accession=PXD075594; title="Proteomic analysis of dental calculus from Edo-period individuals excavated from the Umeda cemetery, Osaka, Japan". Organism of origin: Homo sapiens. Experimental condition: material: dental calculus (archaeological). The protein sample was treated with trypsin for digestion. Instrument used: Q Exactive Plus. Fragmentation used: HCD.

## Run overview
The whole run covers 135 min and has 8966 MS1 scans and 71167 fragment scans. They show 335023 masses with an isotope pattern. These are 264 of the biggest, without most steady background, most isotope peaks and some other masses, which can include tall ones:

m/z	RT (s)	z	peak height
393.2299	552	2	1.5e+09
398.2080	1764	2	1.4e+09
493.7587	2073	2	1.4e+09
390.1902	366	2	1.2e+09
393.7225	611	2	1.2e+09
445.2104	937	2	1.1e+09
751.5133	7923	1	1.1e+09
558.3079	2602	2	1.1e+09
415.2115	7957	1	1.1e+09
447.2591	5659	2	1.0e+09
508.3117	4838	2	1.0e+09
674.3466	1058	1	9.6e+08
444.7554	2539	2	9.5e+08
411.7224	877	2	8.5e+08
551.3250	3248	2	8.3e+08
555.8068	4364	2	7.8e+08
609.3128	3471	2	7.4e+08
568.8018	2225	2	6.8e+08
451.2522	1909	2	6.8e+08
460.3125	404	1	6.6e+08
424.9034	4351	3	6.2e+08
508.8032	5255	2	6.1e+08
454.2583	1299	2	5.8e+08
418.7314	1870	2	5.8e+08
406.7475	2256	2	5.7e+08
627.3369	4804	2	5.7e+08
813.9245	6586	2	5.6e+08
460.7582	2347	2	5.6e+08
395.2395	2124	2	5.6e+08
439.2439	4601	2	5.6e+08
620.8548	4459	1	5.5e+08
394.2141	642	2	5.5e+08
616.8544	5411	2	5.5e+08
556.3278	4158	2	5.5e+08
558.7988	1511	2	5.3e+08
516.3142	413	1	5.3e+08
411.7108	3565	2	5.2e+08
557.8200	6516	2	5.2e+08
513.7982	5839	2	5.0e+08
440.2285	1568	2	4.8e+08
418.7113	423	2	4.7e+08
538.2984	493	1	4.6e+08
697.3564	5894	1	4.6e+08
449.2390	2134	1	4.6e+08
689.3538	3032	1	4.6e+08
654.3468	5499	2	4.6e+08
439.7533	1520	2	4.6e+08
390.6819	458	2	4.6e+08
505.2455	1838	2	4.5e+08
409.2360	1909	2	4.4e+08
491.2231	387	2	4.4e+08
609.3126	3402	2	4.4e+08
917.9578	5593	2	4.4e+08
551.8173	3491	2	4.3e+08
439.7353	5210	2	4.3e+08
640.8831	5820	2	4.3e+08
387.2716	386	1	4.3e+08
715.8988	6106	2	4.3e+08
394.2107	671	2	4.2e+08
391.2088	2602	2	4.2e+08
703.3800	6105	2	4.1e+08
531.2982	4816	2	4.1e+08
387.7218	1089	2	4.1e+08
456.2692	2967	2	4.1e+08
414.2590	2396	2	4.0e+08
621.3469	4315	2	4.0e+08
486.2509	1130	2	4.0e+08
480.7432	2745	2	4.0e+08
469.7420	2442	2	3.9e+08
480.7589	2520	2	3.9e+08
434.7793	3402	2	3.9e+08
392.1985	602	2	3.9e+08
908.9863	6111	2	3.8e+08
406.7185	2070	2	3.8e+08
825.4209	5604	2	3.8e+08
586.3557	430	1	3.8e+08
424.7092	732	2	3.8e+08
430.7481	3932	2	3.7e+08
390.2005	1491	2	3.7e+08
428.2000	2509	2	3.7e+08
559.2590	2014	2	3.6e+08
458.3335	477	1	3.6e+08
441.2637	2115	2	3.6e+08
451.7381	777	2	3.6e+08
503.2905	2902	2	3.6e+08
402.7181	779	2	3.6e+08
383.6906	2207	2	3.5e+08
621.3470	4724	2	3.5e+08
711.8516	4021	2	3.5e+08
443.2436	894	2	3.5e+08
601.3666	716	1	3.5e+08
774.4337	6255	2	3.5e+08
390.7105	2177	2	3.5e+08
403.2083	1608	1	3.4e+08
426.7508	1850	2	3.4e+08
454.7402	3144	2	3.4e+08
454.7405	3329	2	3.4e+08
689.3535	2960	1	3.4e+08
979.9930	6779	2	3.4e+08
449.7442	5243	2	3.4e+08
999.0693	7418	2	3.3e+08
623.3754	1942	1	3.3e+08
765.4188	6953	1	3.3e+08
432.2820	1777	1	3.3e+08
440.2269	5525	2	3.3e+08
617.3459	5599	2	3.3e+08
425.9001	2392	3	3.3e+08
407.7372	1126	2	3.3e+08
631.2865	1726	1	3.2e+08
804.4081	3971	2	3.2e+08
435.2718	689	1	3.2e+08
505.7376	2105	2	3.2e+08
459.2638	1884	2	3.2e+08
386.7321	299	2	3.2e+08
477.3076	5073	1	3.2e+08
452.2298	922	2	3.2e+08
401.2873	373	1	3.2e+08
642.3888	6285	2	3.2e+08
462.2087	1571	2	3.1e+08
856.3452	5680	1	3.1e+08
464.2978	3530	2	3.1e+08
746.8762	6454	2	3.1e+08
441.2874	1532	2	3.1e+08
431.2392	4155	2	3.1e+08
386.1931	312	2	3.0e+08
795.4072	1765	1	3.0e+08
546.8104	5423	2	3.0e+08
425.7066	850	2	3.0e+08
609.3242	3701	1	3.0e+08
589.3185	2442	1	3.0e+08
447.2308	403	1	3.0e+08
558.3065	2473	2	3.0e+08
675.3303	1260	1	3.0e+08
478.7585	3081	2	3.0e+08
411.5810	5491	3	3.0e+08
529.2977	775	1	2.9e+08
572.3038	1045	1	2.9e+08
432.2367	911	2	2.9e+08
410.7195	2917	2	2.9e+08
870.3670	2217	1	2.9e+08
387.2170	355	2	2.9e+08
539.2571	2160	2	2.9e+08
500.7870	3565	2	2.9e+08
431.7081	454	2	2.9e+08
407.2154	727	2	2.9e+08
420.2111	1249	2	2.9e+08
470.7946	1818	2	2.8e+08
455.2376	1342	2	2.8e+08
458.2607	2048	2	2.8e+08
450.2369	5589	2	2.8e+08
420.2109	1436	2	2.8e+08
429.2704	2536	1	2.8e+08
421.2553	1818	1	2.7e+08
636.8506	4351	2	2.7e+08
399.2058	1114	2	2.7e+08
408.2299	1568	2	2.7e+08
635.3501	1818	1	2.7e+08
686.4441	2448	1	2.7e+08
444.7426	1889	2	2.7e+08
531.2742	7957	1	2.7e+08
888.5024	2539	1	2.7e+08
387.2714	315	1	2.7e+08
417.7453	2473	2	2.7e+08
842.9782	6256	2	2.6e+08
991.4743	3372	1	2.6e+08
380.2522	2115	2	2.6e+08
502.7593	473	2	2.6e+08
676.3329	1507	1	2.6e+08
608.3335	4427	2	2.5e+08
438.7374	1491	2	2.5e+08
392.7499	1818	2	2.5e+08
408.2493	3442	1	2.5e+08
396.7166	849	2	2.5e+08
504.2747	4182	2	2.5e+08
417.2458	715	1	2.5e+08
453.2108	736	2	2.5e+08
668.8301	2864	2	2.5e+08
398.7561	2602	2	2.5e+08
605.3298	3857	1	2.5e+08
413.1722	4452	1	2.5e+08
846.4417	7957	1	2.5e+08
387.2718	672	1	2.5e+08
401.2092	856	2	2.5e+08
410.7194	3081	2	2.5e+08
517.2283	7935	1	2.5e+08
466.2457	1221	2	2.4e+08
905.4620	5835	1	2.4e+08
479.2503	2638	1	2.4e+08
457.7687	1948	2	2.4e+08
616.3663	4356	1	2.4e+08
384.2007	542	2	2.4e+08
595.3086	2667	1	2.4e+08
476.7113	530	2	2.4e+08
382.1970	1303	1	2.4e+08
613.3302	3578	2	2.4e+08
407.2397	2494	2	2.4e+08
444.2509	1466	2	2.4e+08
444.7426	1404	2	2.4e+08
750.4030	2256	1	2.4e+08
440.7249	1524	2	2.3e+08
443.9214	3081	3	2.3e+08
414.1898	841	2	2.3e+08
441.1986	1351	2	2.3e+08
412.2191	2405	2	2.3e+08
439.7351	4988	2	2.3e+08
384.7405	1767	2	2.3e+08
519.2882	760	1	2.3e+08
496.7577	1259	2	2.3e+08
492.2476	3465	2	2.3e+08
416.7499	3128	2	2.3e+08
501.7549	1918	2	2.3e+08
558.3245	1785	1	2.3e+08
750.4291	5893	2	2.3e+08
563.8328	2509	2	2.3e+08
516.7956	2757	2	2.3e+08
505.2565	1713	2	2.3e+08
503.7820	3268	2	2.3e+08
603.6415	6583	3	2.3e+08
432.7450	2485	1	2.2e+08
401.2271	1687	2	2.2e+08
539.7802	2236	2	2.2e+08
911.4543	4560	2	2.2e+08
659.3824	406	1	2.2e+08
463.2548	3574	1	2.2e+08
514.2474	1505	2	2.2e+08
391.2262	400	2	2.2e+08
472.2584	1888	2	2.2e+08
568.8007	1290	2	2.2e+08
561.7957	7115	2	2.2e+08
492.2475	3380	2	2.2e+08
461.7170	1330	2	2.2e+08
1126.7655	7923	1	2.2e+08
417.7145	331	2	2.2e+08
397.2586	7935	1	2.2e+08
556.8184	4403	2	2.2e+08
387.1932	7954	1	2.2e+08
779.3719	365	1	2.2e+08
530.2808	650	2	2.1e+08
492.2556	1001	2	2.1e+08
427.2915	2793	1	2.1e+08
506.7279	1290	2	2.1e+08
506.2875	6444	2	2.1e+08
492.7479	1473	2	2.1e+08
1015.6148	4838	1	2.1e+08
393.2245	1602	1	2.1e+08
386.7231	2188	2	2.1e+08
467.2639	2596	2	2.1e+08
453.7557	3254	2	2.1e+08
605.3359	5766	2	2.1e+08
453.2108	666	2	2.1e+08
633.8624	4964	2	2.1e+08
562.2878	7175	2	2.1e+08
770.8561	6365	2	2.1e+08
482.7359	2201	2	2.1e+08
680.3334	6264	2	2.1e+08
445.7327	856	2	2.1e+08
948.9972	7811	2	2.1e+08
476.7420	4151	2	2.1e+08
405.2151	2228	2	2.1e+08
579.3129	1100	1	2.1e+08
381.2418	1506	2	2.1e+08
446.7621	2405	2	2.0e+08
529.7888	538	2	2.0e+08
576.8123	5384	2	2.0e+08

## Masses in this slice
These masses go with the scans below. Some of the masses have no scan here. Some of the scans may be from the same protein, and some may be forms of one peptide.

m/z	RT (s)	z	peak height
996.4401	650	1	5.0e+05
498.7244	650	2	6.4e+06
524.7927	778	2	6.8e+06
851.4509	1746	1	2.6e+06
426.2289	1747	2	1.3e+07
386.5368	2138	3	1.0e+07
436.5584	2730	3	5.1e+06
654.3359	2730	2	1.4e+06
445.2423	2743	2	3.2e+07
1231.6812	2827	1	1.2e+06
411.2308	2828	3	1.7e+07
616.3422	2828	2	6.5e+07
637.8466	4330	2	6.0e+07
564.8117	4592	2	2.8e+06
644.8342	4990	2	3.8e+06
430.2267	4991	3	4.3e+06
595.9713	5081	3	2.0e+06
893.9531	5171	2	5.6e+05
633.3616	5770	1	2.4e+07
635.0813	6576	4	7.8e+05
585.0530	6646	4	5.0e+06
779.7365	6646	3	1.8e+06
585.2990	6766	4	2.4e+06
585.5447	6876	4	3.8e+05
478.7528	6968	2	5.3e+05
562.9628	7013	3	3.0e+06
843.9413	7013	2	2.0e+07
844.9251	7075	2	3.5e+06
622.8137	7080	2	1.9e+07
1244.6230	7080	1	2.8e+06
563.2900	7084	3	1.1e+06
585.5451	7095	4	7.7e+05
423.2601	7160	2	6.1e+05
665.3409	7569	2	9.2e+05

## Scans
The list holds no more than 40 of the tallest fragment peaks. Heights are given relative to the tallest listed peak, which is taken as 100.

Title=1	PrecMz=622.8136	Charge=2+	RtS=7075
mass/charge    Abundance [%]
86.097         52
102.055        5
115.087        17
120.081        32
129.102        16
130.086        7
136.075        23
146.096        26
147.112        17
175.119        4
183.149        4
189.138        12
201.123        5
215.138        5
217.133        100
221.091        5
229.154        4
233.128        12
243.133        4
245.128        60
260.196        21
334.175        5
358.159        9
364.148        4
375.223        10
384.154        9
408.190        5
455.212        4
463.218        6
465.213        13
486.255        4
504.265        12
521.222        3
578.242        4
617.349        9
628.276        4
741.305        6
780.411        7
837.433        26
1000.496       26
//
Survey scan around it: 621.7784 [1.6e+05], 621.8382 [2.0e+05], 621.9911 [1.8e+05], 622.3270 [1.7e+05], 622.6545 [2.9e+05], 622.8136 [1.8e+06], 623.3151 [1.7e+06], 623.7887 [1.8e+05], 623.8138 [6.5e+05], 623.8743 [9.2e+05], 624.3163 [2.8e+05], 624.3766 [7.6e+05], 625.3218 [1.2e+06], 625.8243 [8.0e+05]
Candidate: (+26)-FAYGYIEDLK
Match confidence: fairly high, 85%
From: Leukocyte elastase inhibitor (SERPINB1, P30740)
Marked peaks:
mz,ion
86.097,immonium L/I
102.055,immonium E
120.081,immonium F
129.102,y1-H2O
130.086,y1-NH3
136.075,immonium Y
146.096,a1
147.112,y1
215.138,internal IE-CO
217.133,a2
221.091,internal YG
243.133,internal IE
245.128,b2
260.196,y2
334.175,internal GYI
358.159,internal IED
375.223,y3
384.154,internal YGY
408.190,b3
463.218,internal GYIE
465.213,b4
486.255,y4-H2O
504.265,y4
521.222,internal YIED
617.349,y5
628.276,b5
780.411,y6
837.433,y7
1000.496,y8

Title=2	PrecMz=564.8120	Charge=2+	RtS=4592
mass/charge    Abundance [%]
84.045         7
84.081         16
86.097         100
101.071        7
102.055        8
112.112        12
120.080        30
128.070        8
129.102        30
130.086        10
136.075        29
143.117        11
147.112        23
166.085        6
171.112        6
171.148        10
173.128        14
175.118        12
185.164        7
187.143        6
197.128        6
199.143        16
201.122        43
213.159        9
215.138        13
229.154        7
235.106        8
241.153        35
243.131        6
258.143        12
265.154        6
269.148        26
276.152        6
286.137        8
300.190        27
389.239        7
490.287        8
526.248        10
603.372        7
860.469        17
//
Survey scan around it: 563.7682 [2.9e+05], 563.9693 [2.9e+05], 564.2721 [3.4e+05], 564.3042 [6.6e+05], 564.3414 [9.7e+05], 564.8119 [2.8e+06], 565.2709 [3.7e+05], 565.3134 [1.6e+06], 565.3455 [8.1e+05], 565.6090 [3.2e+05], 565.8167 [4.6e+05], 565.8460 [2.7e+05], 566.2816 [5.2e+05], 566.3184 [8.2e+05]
Candidate: (+26)-IEEQLTLEK
Match confidence: fairly high, 85%
From: Leukocyte elastase inhibitor (SERPINB1, P30740)
Marked peaks:
mz,ion
84.045,immonium E-H2O
84.081,immonium K-NH3
86.097,immonium L/I
101.071,immonium Q
102.055,immonium E
112.112,a1
129.102,y1-H2O
130.086,y1-NH3
147.112,y1
187.143,internal LT-CO
197.128,internal LT-H2O
215.138,internal LT
241.153,a2
243.131,internal LE
258.143,y2-H2O
269.148,b2
276.152,y2
389.239,y3
490.287,y4
526.248,b4
603.372,y5
860.469,y7

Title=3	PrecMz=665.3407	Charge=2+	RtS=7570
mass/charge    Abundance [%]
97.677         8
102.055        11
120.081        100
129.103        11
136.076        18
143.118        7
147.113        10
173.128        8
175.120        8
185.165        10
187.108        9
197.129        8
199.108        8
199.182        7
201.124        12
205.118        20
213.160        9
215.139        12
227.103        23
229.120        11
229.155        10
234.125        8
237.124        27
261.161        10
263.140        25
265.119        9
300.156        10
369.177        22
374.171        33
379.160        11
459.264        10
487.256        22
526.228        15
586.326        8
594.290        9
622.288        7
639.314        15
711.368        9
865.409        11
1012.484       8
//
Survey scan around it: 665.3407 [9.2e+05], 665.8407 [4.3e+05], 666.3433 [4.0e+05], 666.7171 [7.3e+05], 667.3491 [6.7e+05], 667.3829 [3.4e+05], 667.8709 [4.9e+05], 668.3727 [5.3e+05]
Candidate: TYNFLPEFLVS
Match confidence: high, 99%
From: Leukocyte elastase inhibitor (SERPINB1, P30740)
Marked peaks:
mz,ion
102.055,immonium E
120.081,immonium F
136.076,immonium Y
185.165,internal LV-CO
187.108,y2-H2O
199.108,internal PE-CO
205.118,y2
213.160,internal LV
227.103,internal PE
237.124,a2
261.161,internal FL
265.119,b2
374.171,internal PEF
379.160,b3
487.256,internal FLPE
526.228,b4
586.326,internal PEFLV
622.288,b5-NH3
639.314,b5
865.409,b7
1012.484,b8

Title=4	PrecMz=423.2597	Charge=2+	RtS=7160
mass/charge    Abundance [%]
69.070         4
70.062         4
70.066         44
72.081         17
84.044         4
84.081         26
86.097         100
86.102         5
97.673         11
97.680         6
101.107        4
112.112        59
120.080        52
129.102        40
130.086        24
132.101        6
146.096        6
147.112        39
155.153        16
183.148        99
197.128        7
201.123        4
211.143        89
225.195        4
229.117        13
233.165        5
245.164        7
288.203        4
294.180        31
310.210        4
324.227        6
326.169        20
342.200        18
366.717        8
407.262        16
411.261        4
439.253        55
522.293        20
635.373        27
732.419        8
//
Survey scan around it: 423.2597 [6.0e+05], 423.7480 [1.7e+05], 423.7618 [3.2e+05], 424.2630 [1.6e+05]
Candidate: not identified

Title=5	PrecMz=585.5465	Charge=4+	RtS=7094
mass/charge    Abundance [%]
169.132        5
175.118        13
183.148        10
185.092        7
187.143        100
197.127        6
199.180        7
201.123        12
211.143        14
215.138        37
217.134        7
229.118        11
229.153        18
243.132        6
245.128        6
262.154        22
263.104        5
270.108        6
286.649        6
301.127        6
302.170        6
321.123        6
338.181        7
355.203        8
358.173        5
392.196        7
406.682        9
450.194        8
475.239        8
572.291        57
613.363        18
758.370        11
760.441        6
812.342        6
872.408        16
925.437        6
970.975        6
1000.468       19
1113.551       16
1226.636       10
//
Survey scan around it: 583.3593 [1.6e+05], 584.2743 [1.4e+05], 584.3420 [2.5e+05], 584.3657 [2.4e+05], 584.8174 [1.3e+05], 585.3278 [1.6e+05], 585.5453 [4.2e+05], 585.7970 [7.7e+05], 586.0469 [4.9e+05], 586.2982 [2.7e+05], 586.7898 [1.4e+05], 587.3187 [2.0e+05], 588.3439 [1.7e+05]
Candidate: TLSPGN(deam)Q(deam)LYHLIQNWPHYR
Match confidence: low, 55%
Not ruled out: TLSPGN(deam)QLYHLIQNWPHYR isolated at M+1 - very low, 30%; TLSPGNQ(deam)LYHLIQNWPHYR isolated at M+1 - very low, 5%
Deamidation and a 13C precursor both add about 1 Da.
From: Peptidoglycan recognition protein 1 (PGLYRP1, O75594)
Marked peaks, taking the likeliest candidate:
mz,ion
175.118,y1
185.092,internal SP
187.143,a2
197.127,b2-H2O
201.123,internal LS
215.138,b2
243.132,internal Q(deam)L
270.108,internal PGN(deam)
286.649,y4(2+)
301.127,internal YH
302.170,b3
338.181,y2
475.239,y3
572.291,y4
758.370,y5
872.408,y6
970.975,y15(2+)
1000.468,y7
1113.551,y8
1226.636,y9

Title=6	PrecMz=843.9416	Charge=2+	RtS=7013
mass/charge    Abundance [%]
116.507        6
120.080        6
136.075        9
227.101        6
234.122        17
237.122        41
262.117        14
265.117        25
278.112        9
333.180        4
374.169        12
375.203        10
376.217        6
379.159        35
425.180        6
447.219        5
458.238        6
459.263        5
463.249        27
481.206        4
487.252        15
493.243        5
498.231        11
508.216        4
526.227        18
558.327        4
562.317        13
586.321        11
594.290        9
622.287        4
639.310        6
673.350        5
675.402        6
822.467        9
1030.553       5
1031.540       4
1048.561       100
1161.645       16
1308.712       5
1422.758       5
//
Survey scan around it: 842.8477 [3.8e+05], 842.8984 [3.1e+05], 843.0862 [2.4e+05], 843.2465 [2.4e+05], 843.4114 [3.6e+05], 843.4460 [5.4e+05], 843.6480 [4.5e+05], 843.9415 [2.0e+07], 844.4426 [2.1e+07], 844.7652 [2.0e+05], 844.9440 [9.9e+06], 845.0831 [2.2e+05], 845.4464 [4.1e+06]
Compared with scan 3, the neutral mass is about 357.20 Da heavier. Recurring here: that scan's b2, b3, b4 and b5. Moved by the same mass: that scan's y2 to 562.317 (y5 here).
Candidate: TYNFLPEFLVSTQK
Match confidence: high, 99%
From: Leukocyte elastase inhibitor (SERPINB1, P30740)
Marked peaks:
mz,ion
120.080,immonium F
136.075,immonium Y
227.101,internal PE
234.122,internal NF-CO
237.122,a2
262.117,internal NF
265.117,b2
278.112,internal YN
374.169,internal PEF
375.203,internal NFL
376.217,y3
379.159,b3
425.180,internal YNF
463.249,y4
487.252,internal FLPE
498.231,a4
508.216,b4-H2O
526.227,b4
562.317,y5
586.321,internal PEFLV
622.287,b5-NH3
639.310,b5
673.350,internal PEFLVS
675.402,y6
822.467,y7
1030.553,y9-H2O
1031.540,y9-NH3
1048.561,y9
1161.645,y10
1308.712,y11
1422.758,y12

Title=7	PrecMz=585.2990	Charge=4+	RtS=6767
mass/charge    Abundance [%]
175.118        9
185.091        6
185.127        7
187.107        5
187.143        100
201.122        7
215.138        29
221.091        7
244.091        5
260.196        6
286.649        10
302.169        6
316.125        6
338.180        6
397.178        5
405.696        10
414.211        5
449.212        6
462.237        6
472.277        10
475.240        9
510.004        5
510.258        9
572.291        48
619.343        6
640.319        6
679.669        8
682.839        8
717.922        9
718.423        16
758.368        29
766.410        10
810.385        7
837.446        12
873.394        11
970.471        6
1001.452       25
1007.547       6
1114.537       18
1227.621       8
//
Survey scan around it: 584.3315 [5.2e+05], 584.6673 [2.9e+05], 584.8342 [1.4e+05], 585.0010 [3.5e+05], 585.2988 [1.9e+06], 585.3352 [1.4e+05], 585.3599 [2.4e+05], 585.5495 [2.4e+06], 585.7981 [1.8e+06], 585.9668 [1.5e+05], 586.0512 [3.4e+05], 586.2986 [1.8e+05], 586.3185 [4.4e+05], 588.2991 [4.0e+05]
Candidate: TLSPGNQLYHLIQN(deam)WPHYR
Match confidence: fairly high, 95%
From: Peptidoglycan recognition protein 1 (PGLYRP1, O75594)
Marked peaks:
mz,ion
175.118,y1
185.091,internal SP
187.143,a2
201.122,internal LS
215.138,b2
244.091,internal QN(deam)
286.649,y4(2+)
302.169,b3
338.180,y2
397.178,internal PGNQ
414.211,internal LYH
475.240,y3
510.004,y16(4+)
510.258,y16(4+)+i
572.291,y4
679.669,y16(3+)
682.839,y10(2+)
758.368,y5
873.394,y6
970.471,y15(2+)
1001.452,y7
1114.537,y8
1227.621,y9

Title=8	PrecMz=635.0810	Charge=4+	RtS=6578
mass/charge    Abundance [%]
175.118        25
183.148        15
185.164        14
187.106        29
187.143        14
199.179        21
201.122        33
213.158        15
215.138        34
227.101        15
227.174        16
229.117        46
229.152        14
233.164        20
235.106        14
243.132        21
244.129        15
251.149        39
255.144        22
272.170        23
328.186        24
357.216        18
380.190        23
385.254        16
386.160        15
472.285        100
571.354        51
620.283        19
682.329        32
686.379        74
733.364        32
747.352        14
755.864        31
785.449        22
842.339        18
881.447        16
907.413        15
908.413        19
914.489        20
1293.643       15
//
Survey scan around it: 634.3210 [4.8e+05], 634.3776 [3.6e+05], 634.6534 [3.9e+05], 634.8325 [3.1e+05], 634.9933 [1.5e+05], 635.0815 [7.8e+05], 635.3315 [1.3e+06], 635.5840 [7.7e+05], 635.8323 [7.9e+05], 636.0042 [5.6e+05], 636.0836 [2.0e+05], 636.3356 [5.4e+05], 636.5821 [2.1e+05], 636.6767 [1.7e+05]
Candidate: LHEWTKPENLDFIEVN(deam)VSLPR
Match confidence: high, 99%
From: Leukocyte elastase inhibitor (SERPINB1, P30740)
Marked peaks:
mz,ion
175.118,y1
187.106,internal VS
201.122,internal SL
215.138,internal IE-CO
227.101,internal PE
229.117,internal LD
243.132,internal IE
251.149,b2
255.144,y2-NH3
272.170,y2
380.190,b3
385.254,y3
472.285,y4
571.354,y5
682.329,b11(2+)
686.379,y6
747.352,b12-NH3(2+)
755.864,b12(2+)
785.449,y7
914.489,y8

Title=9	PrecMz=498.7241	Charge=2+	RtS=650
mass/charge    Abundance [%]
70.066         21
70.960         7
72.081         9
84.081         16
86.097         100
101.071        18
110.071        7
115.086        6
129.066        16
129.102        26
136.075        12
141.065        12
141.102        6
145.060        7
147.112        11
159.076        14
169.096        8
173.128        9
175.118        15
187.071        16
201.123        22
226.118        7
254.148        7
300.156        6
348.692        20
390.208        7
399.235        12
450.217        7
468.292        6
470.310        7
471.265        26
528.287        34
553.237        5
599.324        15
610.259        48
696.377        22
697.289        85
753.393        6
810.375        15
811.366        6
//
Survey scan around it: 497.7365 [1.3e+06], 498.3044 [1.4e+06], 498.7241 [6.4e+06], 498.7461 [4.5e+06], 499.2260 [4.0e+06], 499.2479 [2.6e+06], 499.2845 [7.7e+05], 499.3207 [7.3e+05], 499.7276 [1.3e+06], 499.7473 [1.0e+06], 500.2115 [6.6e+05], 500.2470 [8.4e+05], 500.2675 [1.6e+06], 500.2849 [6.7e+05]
Candidate: ADLSGM(diox)SGAR
Match confidence: fairly high, 90%
From: Leukocyte elastase inhibitor (SERPINB1, P30740)
Marked peaks:
mz,ion
86.097,immonium L/I
101.071,internal GA-CO
129.066,internal GA
145.060,internal SG
159.076,a2
173.128,internal LS-CO
175.118,y1
187.071,b2
201.123,internal LS
300.156,b3
390.208,y4
553.237,y5
610.259,y6
697.289,y7
810.375,y8

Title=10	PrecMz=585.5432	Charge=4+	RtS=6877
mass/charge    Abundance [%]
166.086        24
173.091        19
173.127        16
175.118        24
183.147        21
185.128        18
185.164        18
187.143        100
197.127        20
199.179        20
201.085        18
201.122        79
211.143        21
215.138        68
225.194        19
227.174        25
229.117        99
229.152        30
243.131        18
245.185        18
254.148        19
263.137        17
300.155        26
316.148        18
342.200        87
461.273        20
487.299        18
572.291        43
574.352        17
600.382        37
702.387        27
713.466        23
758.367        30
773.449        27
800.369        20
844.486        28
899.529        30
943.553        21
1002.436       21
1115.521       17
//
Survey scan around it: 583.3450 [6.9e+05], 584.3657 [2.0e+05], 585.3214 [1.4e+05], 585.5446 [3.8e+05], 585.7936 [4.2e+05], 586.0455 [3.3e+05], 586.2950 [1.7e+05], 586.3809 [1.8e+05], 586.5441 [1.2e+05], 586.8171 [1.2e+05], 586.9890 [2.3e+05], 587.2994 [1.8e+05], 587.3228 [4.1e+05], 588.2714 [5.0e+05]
Relative to scan 7, this peptide measures about 0.98 Da heavier. The peaks in common include that scan's b2, y1, y4 and y5. Moved by the same mass: that scan's y7 to 1002.436, y8 to 1115.521.
Candidate: TLSPGNQLYHLIQ(deam)N(deam)WPHYR
Match confidence: fairly high, 90%
From: Peptidoglycan recognition protein 1 (PGLYRP1, O75594)
Marked peaks:
mz,ion
175.118,y1
187.143,a2
197.127,b2-H2O
215.138,b2
572.291,y4
758.367,y5
1002.436,y7
1115.521,y8

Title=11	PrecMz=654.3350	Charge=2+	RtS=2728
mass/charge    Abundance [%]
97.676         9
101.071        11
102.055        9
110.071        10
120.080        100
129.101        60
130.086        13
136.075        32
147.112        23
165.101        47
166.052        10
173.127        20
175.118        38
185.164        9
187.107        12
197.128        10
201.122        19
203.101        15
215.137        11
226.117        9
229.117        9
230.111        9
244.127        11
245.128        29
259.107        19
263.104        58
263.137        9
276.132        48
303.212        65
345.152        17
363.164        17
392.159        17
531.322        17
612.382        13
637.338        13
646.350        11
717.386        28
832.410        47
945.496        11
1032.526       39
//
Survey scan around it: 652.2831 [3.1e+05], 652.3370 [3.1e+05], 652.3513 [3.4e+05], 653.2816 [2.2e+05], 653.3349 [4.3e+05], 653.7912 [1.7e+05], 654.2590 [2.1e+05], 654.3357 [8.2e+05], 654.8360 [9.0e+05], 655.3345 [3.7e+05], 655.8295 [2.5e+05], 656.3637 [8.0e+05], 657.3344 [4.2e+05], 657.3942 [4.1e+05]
Candidate: FQSLN(deam)ADIN(deam)KR
Match confidence: high, 99%
From: Leukocyte elastase inhibitor (SERPINB1, P30740)
Marked peaks:
mz,ion
101.071,immonium Q
120.080,immonium F
173.127,internal SL-CO
175.118,y1
201.122,internal SL
229.117,internal LN(deam)
244.127,internal N(deam)K
259.107,b2-NH3
276.132,b2
303.212,y2
345.152,b3-H2O
363.164,b3
531.322,y4
646.350,y5
717.386,y6
832.410,y7
945.496,y8
1032.526,y9

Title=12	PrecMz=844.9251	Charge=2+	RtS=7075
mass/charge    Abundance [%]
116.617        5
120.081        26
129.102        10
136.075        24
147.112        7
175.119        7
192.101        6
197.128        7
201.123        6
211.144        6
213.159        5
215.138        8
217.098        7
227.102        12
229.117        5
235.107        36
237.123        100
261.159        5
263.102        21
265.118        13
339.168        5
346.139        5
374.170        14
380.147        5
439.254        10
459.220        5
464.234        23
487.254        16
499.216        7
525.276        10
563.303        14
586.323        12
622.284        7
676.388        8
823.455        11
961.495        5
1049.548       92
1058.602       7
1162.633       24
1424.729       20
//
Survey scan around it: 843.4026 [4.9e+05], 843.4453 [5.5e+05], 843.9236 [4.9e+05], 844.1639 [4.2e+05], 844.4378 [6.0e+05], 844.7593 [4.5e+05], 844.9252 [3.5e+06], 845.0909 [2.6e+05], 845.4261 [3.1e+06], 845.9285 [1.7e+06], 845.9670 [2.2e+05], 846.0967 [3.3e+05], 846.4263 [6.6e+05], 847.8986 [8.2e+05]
Candidate: TYN(deam)FLPEFLVSTQ(deam)K
Match confidence: high, 99%
From: Leukocyte elastase inhibitor (SERPINB1, P30740)
Marked peaks:
mz,ion
120.081,immonium F
129.102,y1-H2O
136.075,immonium Y
147.112,y1
211.144,internal LP
213.159,internal LV
227.102,internal PE
235.107,internal N(deam)F-CO
237.123,a2
261.159,internal FL
263.102,internal N(deam)F
265.118,b2
374.170,internal PEF
380.147,b3
464.234,y4
487.254,internal FLPE
525.276,y9(2+)
563.303,y5
586.323,internal PEFLV
622.284,b5-H2O
676.388,y6
823.455,y7
1049.548,y9
1162.633,y10
1424.729,y12

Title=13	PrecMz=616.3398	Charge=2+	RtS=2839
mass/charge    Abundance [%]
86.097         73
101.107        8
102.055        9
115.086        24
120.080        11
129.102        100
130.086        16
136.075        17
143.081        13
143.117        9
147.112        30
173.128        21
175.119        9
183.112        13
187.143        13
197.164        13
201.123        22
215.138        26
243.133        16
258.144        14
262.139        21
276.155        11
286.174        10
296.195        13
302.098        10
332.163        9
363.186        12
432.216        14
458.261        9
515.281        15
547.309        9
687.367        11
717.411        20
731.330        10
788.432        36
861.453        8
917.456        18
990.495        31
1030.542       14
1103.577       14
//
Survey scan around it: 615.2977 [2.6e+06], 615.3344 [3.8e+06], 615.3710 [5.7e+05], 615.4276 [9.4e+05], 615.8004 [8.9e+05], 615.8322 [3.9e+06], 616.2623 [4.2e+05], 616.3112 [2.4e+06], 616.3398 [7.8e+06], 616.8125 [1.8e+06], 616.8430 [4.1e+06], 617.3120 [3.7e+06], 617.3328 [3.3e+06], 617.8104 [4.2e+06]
Candidate: KIEEQ(deam)LTLEK
Match confidence: fairly high, 90%
From: Leukocyte elastase inhibitor (SERPINB1, P30740)
Marked peaks:
mz,ion
86.097,immonium L/I
101.107,a1
102.055,immonium E
129.102,y1-H2O
130.086,y1-NH3
147.112,y1
258.144,y2-H2O
276.155,y2
363.186,b6-NH3(2+)
861.453,y7
990.495,y8
1103.577,y9

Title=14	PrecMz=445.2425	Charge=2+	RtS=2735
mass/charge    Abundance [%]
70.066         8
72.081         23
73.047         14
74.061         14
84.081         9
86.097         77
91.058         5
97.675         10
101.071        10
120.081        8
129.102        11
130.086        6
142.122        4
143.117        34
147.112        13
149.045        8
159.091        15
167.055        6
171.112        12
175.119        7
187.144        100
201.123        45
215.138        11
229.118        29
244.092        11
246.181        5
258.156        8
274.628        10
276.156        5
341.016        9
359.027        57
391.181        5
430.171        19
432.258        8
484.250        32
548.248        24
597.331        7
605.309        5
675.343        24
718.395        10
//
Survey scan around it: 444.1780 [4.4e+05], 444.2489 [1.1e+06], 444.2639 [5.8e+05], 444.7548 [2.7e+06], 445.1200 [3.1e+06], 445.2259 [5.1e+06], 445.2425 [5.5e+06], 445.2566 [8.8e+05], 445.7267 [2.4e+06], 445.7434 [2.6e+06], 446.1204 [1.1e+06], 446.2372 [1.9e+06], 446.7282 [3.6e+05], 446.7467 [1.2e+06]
Candidate: TIN(deam)QWVK
Match confidence: very low, 30%
Not ruled out: TINQ(deam)WVK - very low, 25%
The fragments leave the site open.
From: Leukocyte elastase inhibitor (SERPINB1, P30740), if the peptide is right
Marked peaks, taking the likeliest candidate:
mz,ion
72.081,immonium V
74.061,a1
84.081,immonium K-NH3
86.097,immonium L/I
101.071,immonium Q
129.102,y1-H2O
130.086,y1-NH3
147.112,y1
159.091,immonium W
187.144,a2
201.123,internal IN(deam)-CO
215.138,b2
229.118,internal IN(deam)
244.092,internal N(deam)Q
246.181,y2
430.171,internal N(deam)QW
432.258,y3
675.343,y5

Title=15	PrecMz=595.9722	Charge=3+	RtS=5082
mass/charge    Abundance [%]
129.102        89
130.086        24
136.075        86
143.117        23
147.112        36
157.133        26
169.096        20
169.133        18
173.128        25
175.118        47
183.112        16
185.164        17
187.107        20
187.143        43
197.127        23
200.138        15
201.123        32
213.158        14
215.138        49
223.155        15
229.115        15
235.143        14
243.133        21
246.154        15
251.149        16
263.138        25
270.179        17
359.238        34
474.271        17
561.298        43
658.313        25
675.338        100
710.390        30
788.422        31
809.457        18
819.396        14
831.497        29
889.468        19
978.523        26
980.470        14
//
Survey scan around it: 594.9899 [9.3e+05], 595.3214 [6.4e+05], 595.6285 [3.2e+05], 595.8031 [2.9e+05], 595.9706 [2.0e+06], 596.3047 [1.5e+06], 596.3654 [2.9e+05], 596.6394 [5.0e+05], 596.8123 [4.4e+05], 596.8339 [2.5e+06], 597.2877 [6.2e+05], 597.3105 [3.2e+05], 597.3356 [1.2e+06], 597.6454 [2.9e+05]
Candidate: FKLEESYTLNSDLAR
Match confidence: high, 98%
From: Leukocyte elastase inhibitor (SERPINB1, P30740)
Marked peaks:
mz,ion
136.075,immonium Y
175.118,y1
246.154,y2
359.238,y3
561.298,y5
658.313,y6-NH3
675.338,y6
788.422,y7
889.468,y8
980.470,b8-H2O

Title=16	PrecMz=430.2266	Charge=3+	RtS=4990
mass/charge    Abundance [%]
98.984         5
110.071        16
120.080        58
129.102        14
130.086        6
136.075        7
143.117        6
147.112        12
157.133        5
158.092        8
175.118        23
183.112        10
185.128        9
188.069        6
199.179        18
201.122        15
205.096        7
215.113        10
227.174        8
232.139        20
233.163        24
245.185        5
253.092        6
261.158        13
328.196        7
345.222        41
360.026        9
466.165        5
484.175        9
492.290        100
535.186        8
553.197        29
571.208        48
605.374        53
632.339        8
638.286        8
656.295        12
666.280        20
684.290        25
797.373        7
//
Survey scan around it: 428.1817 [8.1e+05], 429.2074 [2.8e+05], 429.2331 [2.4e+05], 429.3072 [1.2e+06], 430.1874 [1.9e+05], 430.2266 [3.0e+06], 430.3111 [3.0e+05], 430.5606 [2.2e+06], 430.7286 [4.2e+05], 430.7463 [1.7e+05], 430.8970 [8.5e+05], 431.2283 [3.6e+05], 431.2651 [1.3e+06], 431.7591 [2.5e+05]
Candidate: HN(deam)SSGSILFLGR
Match confidence: high, 98%
From: Leukocyte elastase inhibitor (SERPINB1, P30740)
Marked peaks:
mz,ion
110.071,immonium H
120.080,immonium F
158.092,y1-NH3
175.118,y1
183.112,internal SI-H2O
199.179,internal IL-CO
201.122,internal SI
215.113,y2-NH3
227.174,internal IL
232.139,y2
233.163,internal LF-CO
253.092,b2
261.158,internal LF
328.196,y3-NH3
345.222,y3
466.165,b5-H2O
484.175,b5
492.290,y4
553.197,b6-H2O
571.208,b6
605.374,y5
656.295,a7
666.280,b7-H2O
684.290,b7
797.373,b8

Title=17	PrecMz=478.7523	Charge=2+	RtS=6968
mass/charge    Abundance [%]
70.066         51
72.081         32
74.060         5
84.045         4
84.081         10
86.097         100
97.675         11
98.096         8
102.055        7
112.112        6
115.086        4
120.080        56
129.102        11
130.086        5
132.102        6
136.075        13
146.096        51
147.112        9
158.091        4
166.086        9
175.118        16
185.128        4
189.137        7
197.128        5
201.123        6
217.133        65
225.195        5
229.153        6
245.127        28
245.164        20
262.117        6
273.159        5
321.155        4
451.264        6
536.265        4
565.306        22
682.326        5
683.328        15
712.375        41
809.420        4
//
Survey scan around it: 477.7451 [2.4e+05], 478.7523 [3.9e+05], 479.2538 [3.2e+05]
Candidate: (+26)-FAFNLYR
Match confidence: low, 50%
From: Heparin cofactor 2 (SERPIND1, P05546) (or a close relative), if the peptide is right
Marked peaks:
mz,ion
86.097,immonium L/I
120.080,immonium F
136.075,immonium Y
146.096,a1
158.091,y1-NH3
175.118,y1
217.133,a2
245.127,b2
262.117,internal FN
321.155,y2-NH3
451.264,y3
565.306,y4
712.375,y5

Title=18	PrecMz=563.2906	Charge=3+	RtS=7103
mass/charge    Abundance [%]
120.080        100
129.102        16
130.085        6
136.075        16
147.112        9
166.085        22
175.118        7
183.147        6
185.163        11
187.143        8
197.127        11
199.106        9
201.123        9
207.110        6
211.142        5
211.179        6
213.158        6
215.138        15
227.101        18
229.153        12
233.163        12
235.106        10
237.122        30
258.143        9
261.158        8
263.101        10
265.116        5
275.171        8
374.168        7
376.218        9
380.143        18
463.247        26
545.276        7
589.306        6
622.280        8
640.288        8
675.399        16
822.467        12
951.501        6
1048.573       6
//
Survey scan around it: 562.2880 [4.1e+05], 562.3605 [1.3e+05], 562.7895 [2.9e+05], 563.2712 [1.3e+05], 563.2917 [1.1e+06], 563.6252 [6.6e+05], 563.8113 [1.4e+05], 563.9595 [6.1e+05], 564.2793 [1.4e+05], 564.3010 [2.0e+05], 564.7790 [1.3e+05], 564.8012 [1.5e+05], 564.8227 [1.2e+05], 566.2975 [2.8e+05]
Relative to scan 12, the neutral mass is about 0.99 Da lighter. Recurring here: that scan's b2, b3 and y1. Moved by the same mass: that scan's y4 to 463.247, y6 to 675.399, y7 to 822.467, y9 to 1048.573.
Candidate: TYN(deam)FLPEFLVSTQK
Match confidence: high, 99%
From: Leukocyte elastase inhibitor (SERPINB1, P30740)
Marked peaks:
mz,ion
120.080,immonium F
129.102,y1-H2O
130.085,y1-NH3
136.075,immonium Y
147.112,y1
183.147,internal LP-CO
185.163,internal LV-CO
199.106,internal PE-CO
211.142,internal LP
213.158,internal LV
227.101,internal PE
233.163,internal FL-CO
235.106,internal N(deam)F-CO
237.122,a2
258.143,y2-NH3
261.158,internal FL
263.101,internal N(deam)F
265.116,b2
275.171,y2
374.168,internal PEF
376.218,y3
380.143,b3
463.247,y4
622.280,b5-H2O
640.288,b5
675.399,y6
822.467,y7
951.501,y8
1048.573,y9

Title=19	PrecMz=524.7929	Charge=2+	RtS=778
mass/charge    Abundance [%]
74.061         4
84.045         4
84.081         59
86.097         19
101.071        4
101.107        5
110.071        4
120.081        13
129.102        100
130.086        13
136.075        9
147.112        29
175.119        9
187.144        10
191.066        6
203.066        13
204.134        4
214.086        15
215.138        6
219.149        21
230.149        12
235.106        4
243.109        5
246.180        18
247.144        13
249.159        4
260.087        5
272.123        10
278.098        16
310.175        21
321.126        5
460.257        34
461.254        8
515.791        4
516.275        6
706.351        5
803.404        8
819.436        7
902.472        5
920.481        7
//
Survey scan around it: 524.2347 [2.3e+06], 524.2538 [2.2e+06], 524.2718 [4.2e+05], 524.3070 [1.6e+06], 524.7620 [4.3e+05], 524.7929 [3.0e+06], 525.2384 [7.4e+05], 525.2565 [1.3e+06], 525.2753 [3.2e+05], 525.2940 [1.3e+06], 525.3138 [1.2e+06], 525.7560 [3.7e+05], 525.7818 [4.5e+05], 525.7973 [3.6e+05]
Candidate: KTINQW(diox)VK
Match confidence: fairly high, 85%
From: Leukocyte elastase inhibitor (SERPINB1, P30740)
Marked peaks:
mz,ion
74.061,immonium T
84.045,immonium Q-NH3
84.081,immonium K-NH3
86.097,immonium L/I
101.071,immonium Q
101.107,a1
129.102,y1-H2O
130.086,y1-NH3
147.112,y1
230.149,b2
246.180,y2
515.791,precursor-H2O(2+)
516.275,precursor-NH3(2+)
706.351,y5
803.404,b6
819.436,y6
902.472,b7
920.481,y7

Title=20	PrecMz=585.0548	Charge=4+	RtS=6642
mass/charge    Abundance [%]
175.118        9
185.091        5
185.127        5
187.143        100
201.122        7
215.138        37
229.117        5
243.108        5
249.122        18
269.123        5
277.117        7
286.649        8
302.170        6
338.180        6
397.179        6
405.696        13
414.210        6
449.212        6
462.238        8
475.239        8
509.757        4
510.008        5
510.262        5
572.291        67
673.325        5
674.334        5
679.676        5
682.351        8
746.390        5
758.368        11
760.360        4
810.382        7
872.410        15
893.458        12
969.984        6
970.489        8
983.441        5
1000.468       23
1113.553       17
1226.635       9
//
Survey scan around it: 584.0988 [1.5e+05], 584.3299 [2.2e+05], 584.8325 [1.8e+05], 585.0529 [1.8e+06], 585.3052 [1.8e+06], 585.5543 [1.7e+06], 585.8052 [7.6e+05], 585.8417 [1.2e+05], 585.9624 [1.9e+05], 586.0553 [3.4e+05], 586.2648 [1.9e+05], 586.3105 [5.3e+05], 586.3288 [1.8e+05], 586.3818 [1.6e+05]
Against scan 7, the neutral mass is about 0.98 Da lighter. The peaks in common include scan 7's b2, b3, y1, y2, y3, y4, y4(2+) and y5. Shifted by that mass, divided by the ion's charge: that scan's y6 to 872.410, y7 to 1000.468, y8 to 1113.553, y9 to 1226.635, y10(2+) to 682.351.
Candidate: TLSPGNQLYHLIQNWPHYR
Match confidence: high, 99%
From: Peptidoglycan recognition protein 1 (PGLYRP1, O75594)
Marked peaks:
mz,ion
175.118,y1
185.091,internal SP
187.143,a2
201.122,internal LS
215.138,b2
243.108,internal NQ
269.123,internal PGN
286.649,y4(2+)
302.170,b3
338.180,y2
397.179,internal PGNQ
414.210,internal LYH
475.239,y3
509.757,y16(4+)
510.008,y16(4+)+i
510.262,internal PGNQL
572.291,y4
673.325,internal PGNQLY
682.351,y10(2+)
758.368,y5
872.410,y6
969.984,y15(2+)
970.489,y15(2+)+i
983.441,y7-NH3
1000.468,y7
1113.553,y8
1226.635,y9

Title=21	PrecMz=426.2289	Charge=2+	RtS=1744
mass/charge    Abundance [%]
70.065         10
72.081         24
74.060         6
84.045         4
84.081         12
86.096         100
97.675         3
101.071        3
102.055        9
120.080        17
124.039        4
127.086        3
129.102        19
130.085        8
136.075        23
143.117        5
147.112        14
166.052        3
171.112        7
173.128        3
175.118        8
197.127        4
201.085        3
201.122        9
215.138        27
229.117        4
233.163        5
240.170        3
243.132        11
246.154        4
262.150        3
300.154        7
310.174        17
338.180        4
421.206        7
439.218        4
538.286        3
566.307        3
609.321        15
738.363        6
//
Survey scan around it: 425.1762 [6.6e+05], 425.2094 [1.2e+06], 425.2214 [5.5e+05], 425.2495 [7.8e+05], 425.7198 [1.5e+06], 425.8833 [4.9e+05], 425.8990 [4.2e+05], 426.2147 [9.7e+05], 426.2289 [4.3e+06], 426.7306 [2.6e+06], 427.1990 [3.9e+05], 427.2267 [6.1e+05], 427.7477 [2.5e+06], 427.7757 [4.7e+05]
Candidate: LEAVQ(deam)YK
Match confidence: high, 99%
From: Cystatin-A (CSTA, P01040)
Marked peaks:
mz,ion
72.081,immonium V
84.045,immonium E-H2O
84.081,immonium K-NH3
86.096,immonium L/I
102.055,immonium E
129.102,y1-H2O
130.085,y1-NH3
136.075,immonium Y
143.117,internal AV-CO
147.112,y1
171.112,internal AV
201.085,internal EA
201.122,internal VQ(deam)-CO
215.138,a2
229.117,internal VQ(deam)
243.132,b2
300.154,internal EAV
310.174,y2
421.206,y3-H2O
439.218,y3
538.286,y4
609.321,y5
738.363,y6

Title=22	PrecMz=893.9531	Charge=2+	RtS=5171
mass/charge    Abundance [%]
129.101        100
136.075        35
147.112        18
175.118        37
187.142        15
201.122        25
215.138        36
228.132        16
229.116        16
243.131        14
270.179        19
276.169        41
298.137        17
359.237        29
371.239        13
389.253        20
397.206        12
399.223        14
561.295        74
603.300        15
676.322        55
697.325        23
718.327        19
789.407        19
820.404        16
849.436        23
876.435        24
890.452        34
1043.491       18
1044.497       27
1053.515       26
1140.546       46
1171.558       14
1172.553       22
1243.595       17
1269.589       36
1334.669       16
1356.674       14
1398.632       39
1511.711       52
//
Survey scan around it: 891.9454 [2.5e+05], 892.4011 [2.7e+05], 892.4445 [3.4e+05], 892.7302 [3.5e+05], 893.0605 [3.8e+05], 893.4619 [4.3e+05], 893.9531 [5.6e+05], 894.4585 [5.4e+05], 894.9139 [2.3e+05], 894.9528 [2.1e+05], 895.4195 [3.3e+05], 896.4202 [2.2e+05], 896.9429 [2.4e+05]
Compared with scan 15, the neutral mass is about 1.00 Da heavier. Shared peaks include that scan's y1, y3 and y5. Shifted by that mass: that scan's y6 to 676.322, y7 to 789.407, y8 to 890.452.
Candidate: FKLEESYTLN(deam)SDLAR
Match confidence: fairly high, 90%
From: Leukocyte elastase inhibitor (SERPINB1, P30740)
Marked peaks:
mz,ion
136.075,immonium Y
175.118,y1
187.142,internal TL-CO
201.122,internal LN(deam)-CO
215.138,internal TL
229.116,internal LN(deam)
243.131,internal LE
276.169,b2
359.237,y3
371.239,b3-H2O
389.253,b3
561.295,y5
676.322,y6
789.407,y7
820.404,y14(2+)
890.452,y8
1053.515,y9
1140.546,y10
1269.589,y11
1398.632,y12
1511.711,y13

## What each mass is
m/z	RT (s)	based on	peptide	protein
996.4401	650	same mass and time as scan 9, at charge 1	ADLSGM(diox)SGAR	SERPINB1
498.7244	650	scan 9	ADLSGM(diox)SGAR	SERPINB1
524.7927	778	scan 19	KTINQW(diox)VK	SERPINB1
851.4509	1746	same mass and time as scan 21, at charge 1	LEAVQ(deam)YK	CSTA
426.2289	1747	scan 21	LEAVQ(deam)YK	CSTA
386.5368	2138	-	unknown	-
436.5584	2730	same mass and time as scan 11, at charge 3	FQSLN(deam)ADIN(deam)KR	SERPINB1
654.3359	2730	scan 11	FQSLN(deam)ADIN(deam)KR	SERPINB1
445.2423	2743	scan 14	TIN(deam)QWVK (only a guess)	SERPINB1, if the peptide is right
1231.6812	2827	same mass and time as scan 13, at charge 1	KIEEQ(deam)LTLEK	SERPINB1
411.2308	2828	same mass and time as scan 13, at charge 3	KIEEQ(deam)LTLEK	SERPINB1
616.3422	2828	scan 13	KIEEQ(deam)LTLEK	SERPINB1
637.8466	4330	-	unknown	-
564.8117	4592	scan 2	(+26)-IEEQLTLEK	SERPINB1
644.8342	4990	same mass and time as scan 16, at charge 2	HN(deam)SSGSILFLGR	SERPINB1
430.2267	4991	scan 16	HN(deam)SSGSILFLGR	SERPINB1
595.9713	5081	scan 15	FKLEESYTLNSDLAR	SERPINB1
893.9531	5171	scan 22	FKLEESYTLN(deam)SDLAR	SERPINB1
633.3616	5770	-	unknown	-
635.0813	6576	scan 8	LHEWTKPENLDFIEVN(deam)VSLPR	SERPINB1
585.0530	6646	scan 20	TLSPGNQLYHLIQNWPHYR	PGLYRP1
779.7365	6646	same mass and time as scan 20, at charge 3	TLSPGNQLYHLIQNWPHYR	PGLYRP1
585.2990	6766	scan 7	TLSPGNQLYHLIQN(deam)WPHYR	PGLYRP1
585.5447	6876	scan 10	TLSPGNQLYHLIQ(deam)N(deam)WPHYR	PGLYRP1
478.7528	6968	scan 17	(+26)-FAFNLYR (only a guess)	SERPIND1 (or a close relative), if the peptide is right
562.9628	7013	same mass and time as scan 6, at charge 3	TYNFLPEFLVSTQK	SERPINB1
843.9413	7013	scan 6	TYNFLPEFLVSTQK	SERPINB1
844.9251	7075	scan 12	TYN(deam)FLPEFLVSTQ(deam)K	SERPINB1
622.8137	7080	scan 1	(+26)-FAYGYIEDLK	SERPINB1
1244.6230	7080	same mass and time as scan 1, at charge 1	(+26)-FAYGYIEDLK	SERPINB1
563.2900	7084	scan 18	TYN(deam)FLPEFLVSTQK	SERPINB1
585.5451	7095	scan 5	TLSPGN(deam)Q(deam)LYHLIQNWPHYR (uncertain)	PGLYRP1
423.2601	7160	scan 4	unknown	-
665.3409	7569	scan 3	TYNFLPEFLVS	SERPINB1

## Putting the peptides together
- Scans 1, 2, 3, 6, 8, 9, 11, 12, 13, 15, 16, 18, 19 and 22: 11 peptides of Leukocyte elastase inhibitor (SERPINB1, P30740). These scans cover residues 70-80, 97-110, 130-137, 204-213, 245-290, 302-311 and 364-375 of its 379 residues. Scan 14 may belong here too.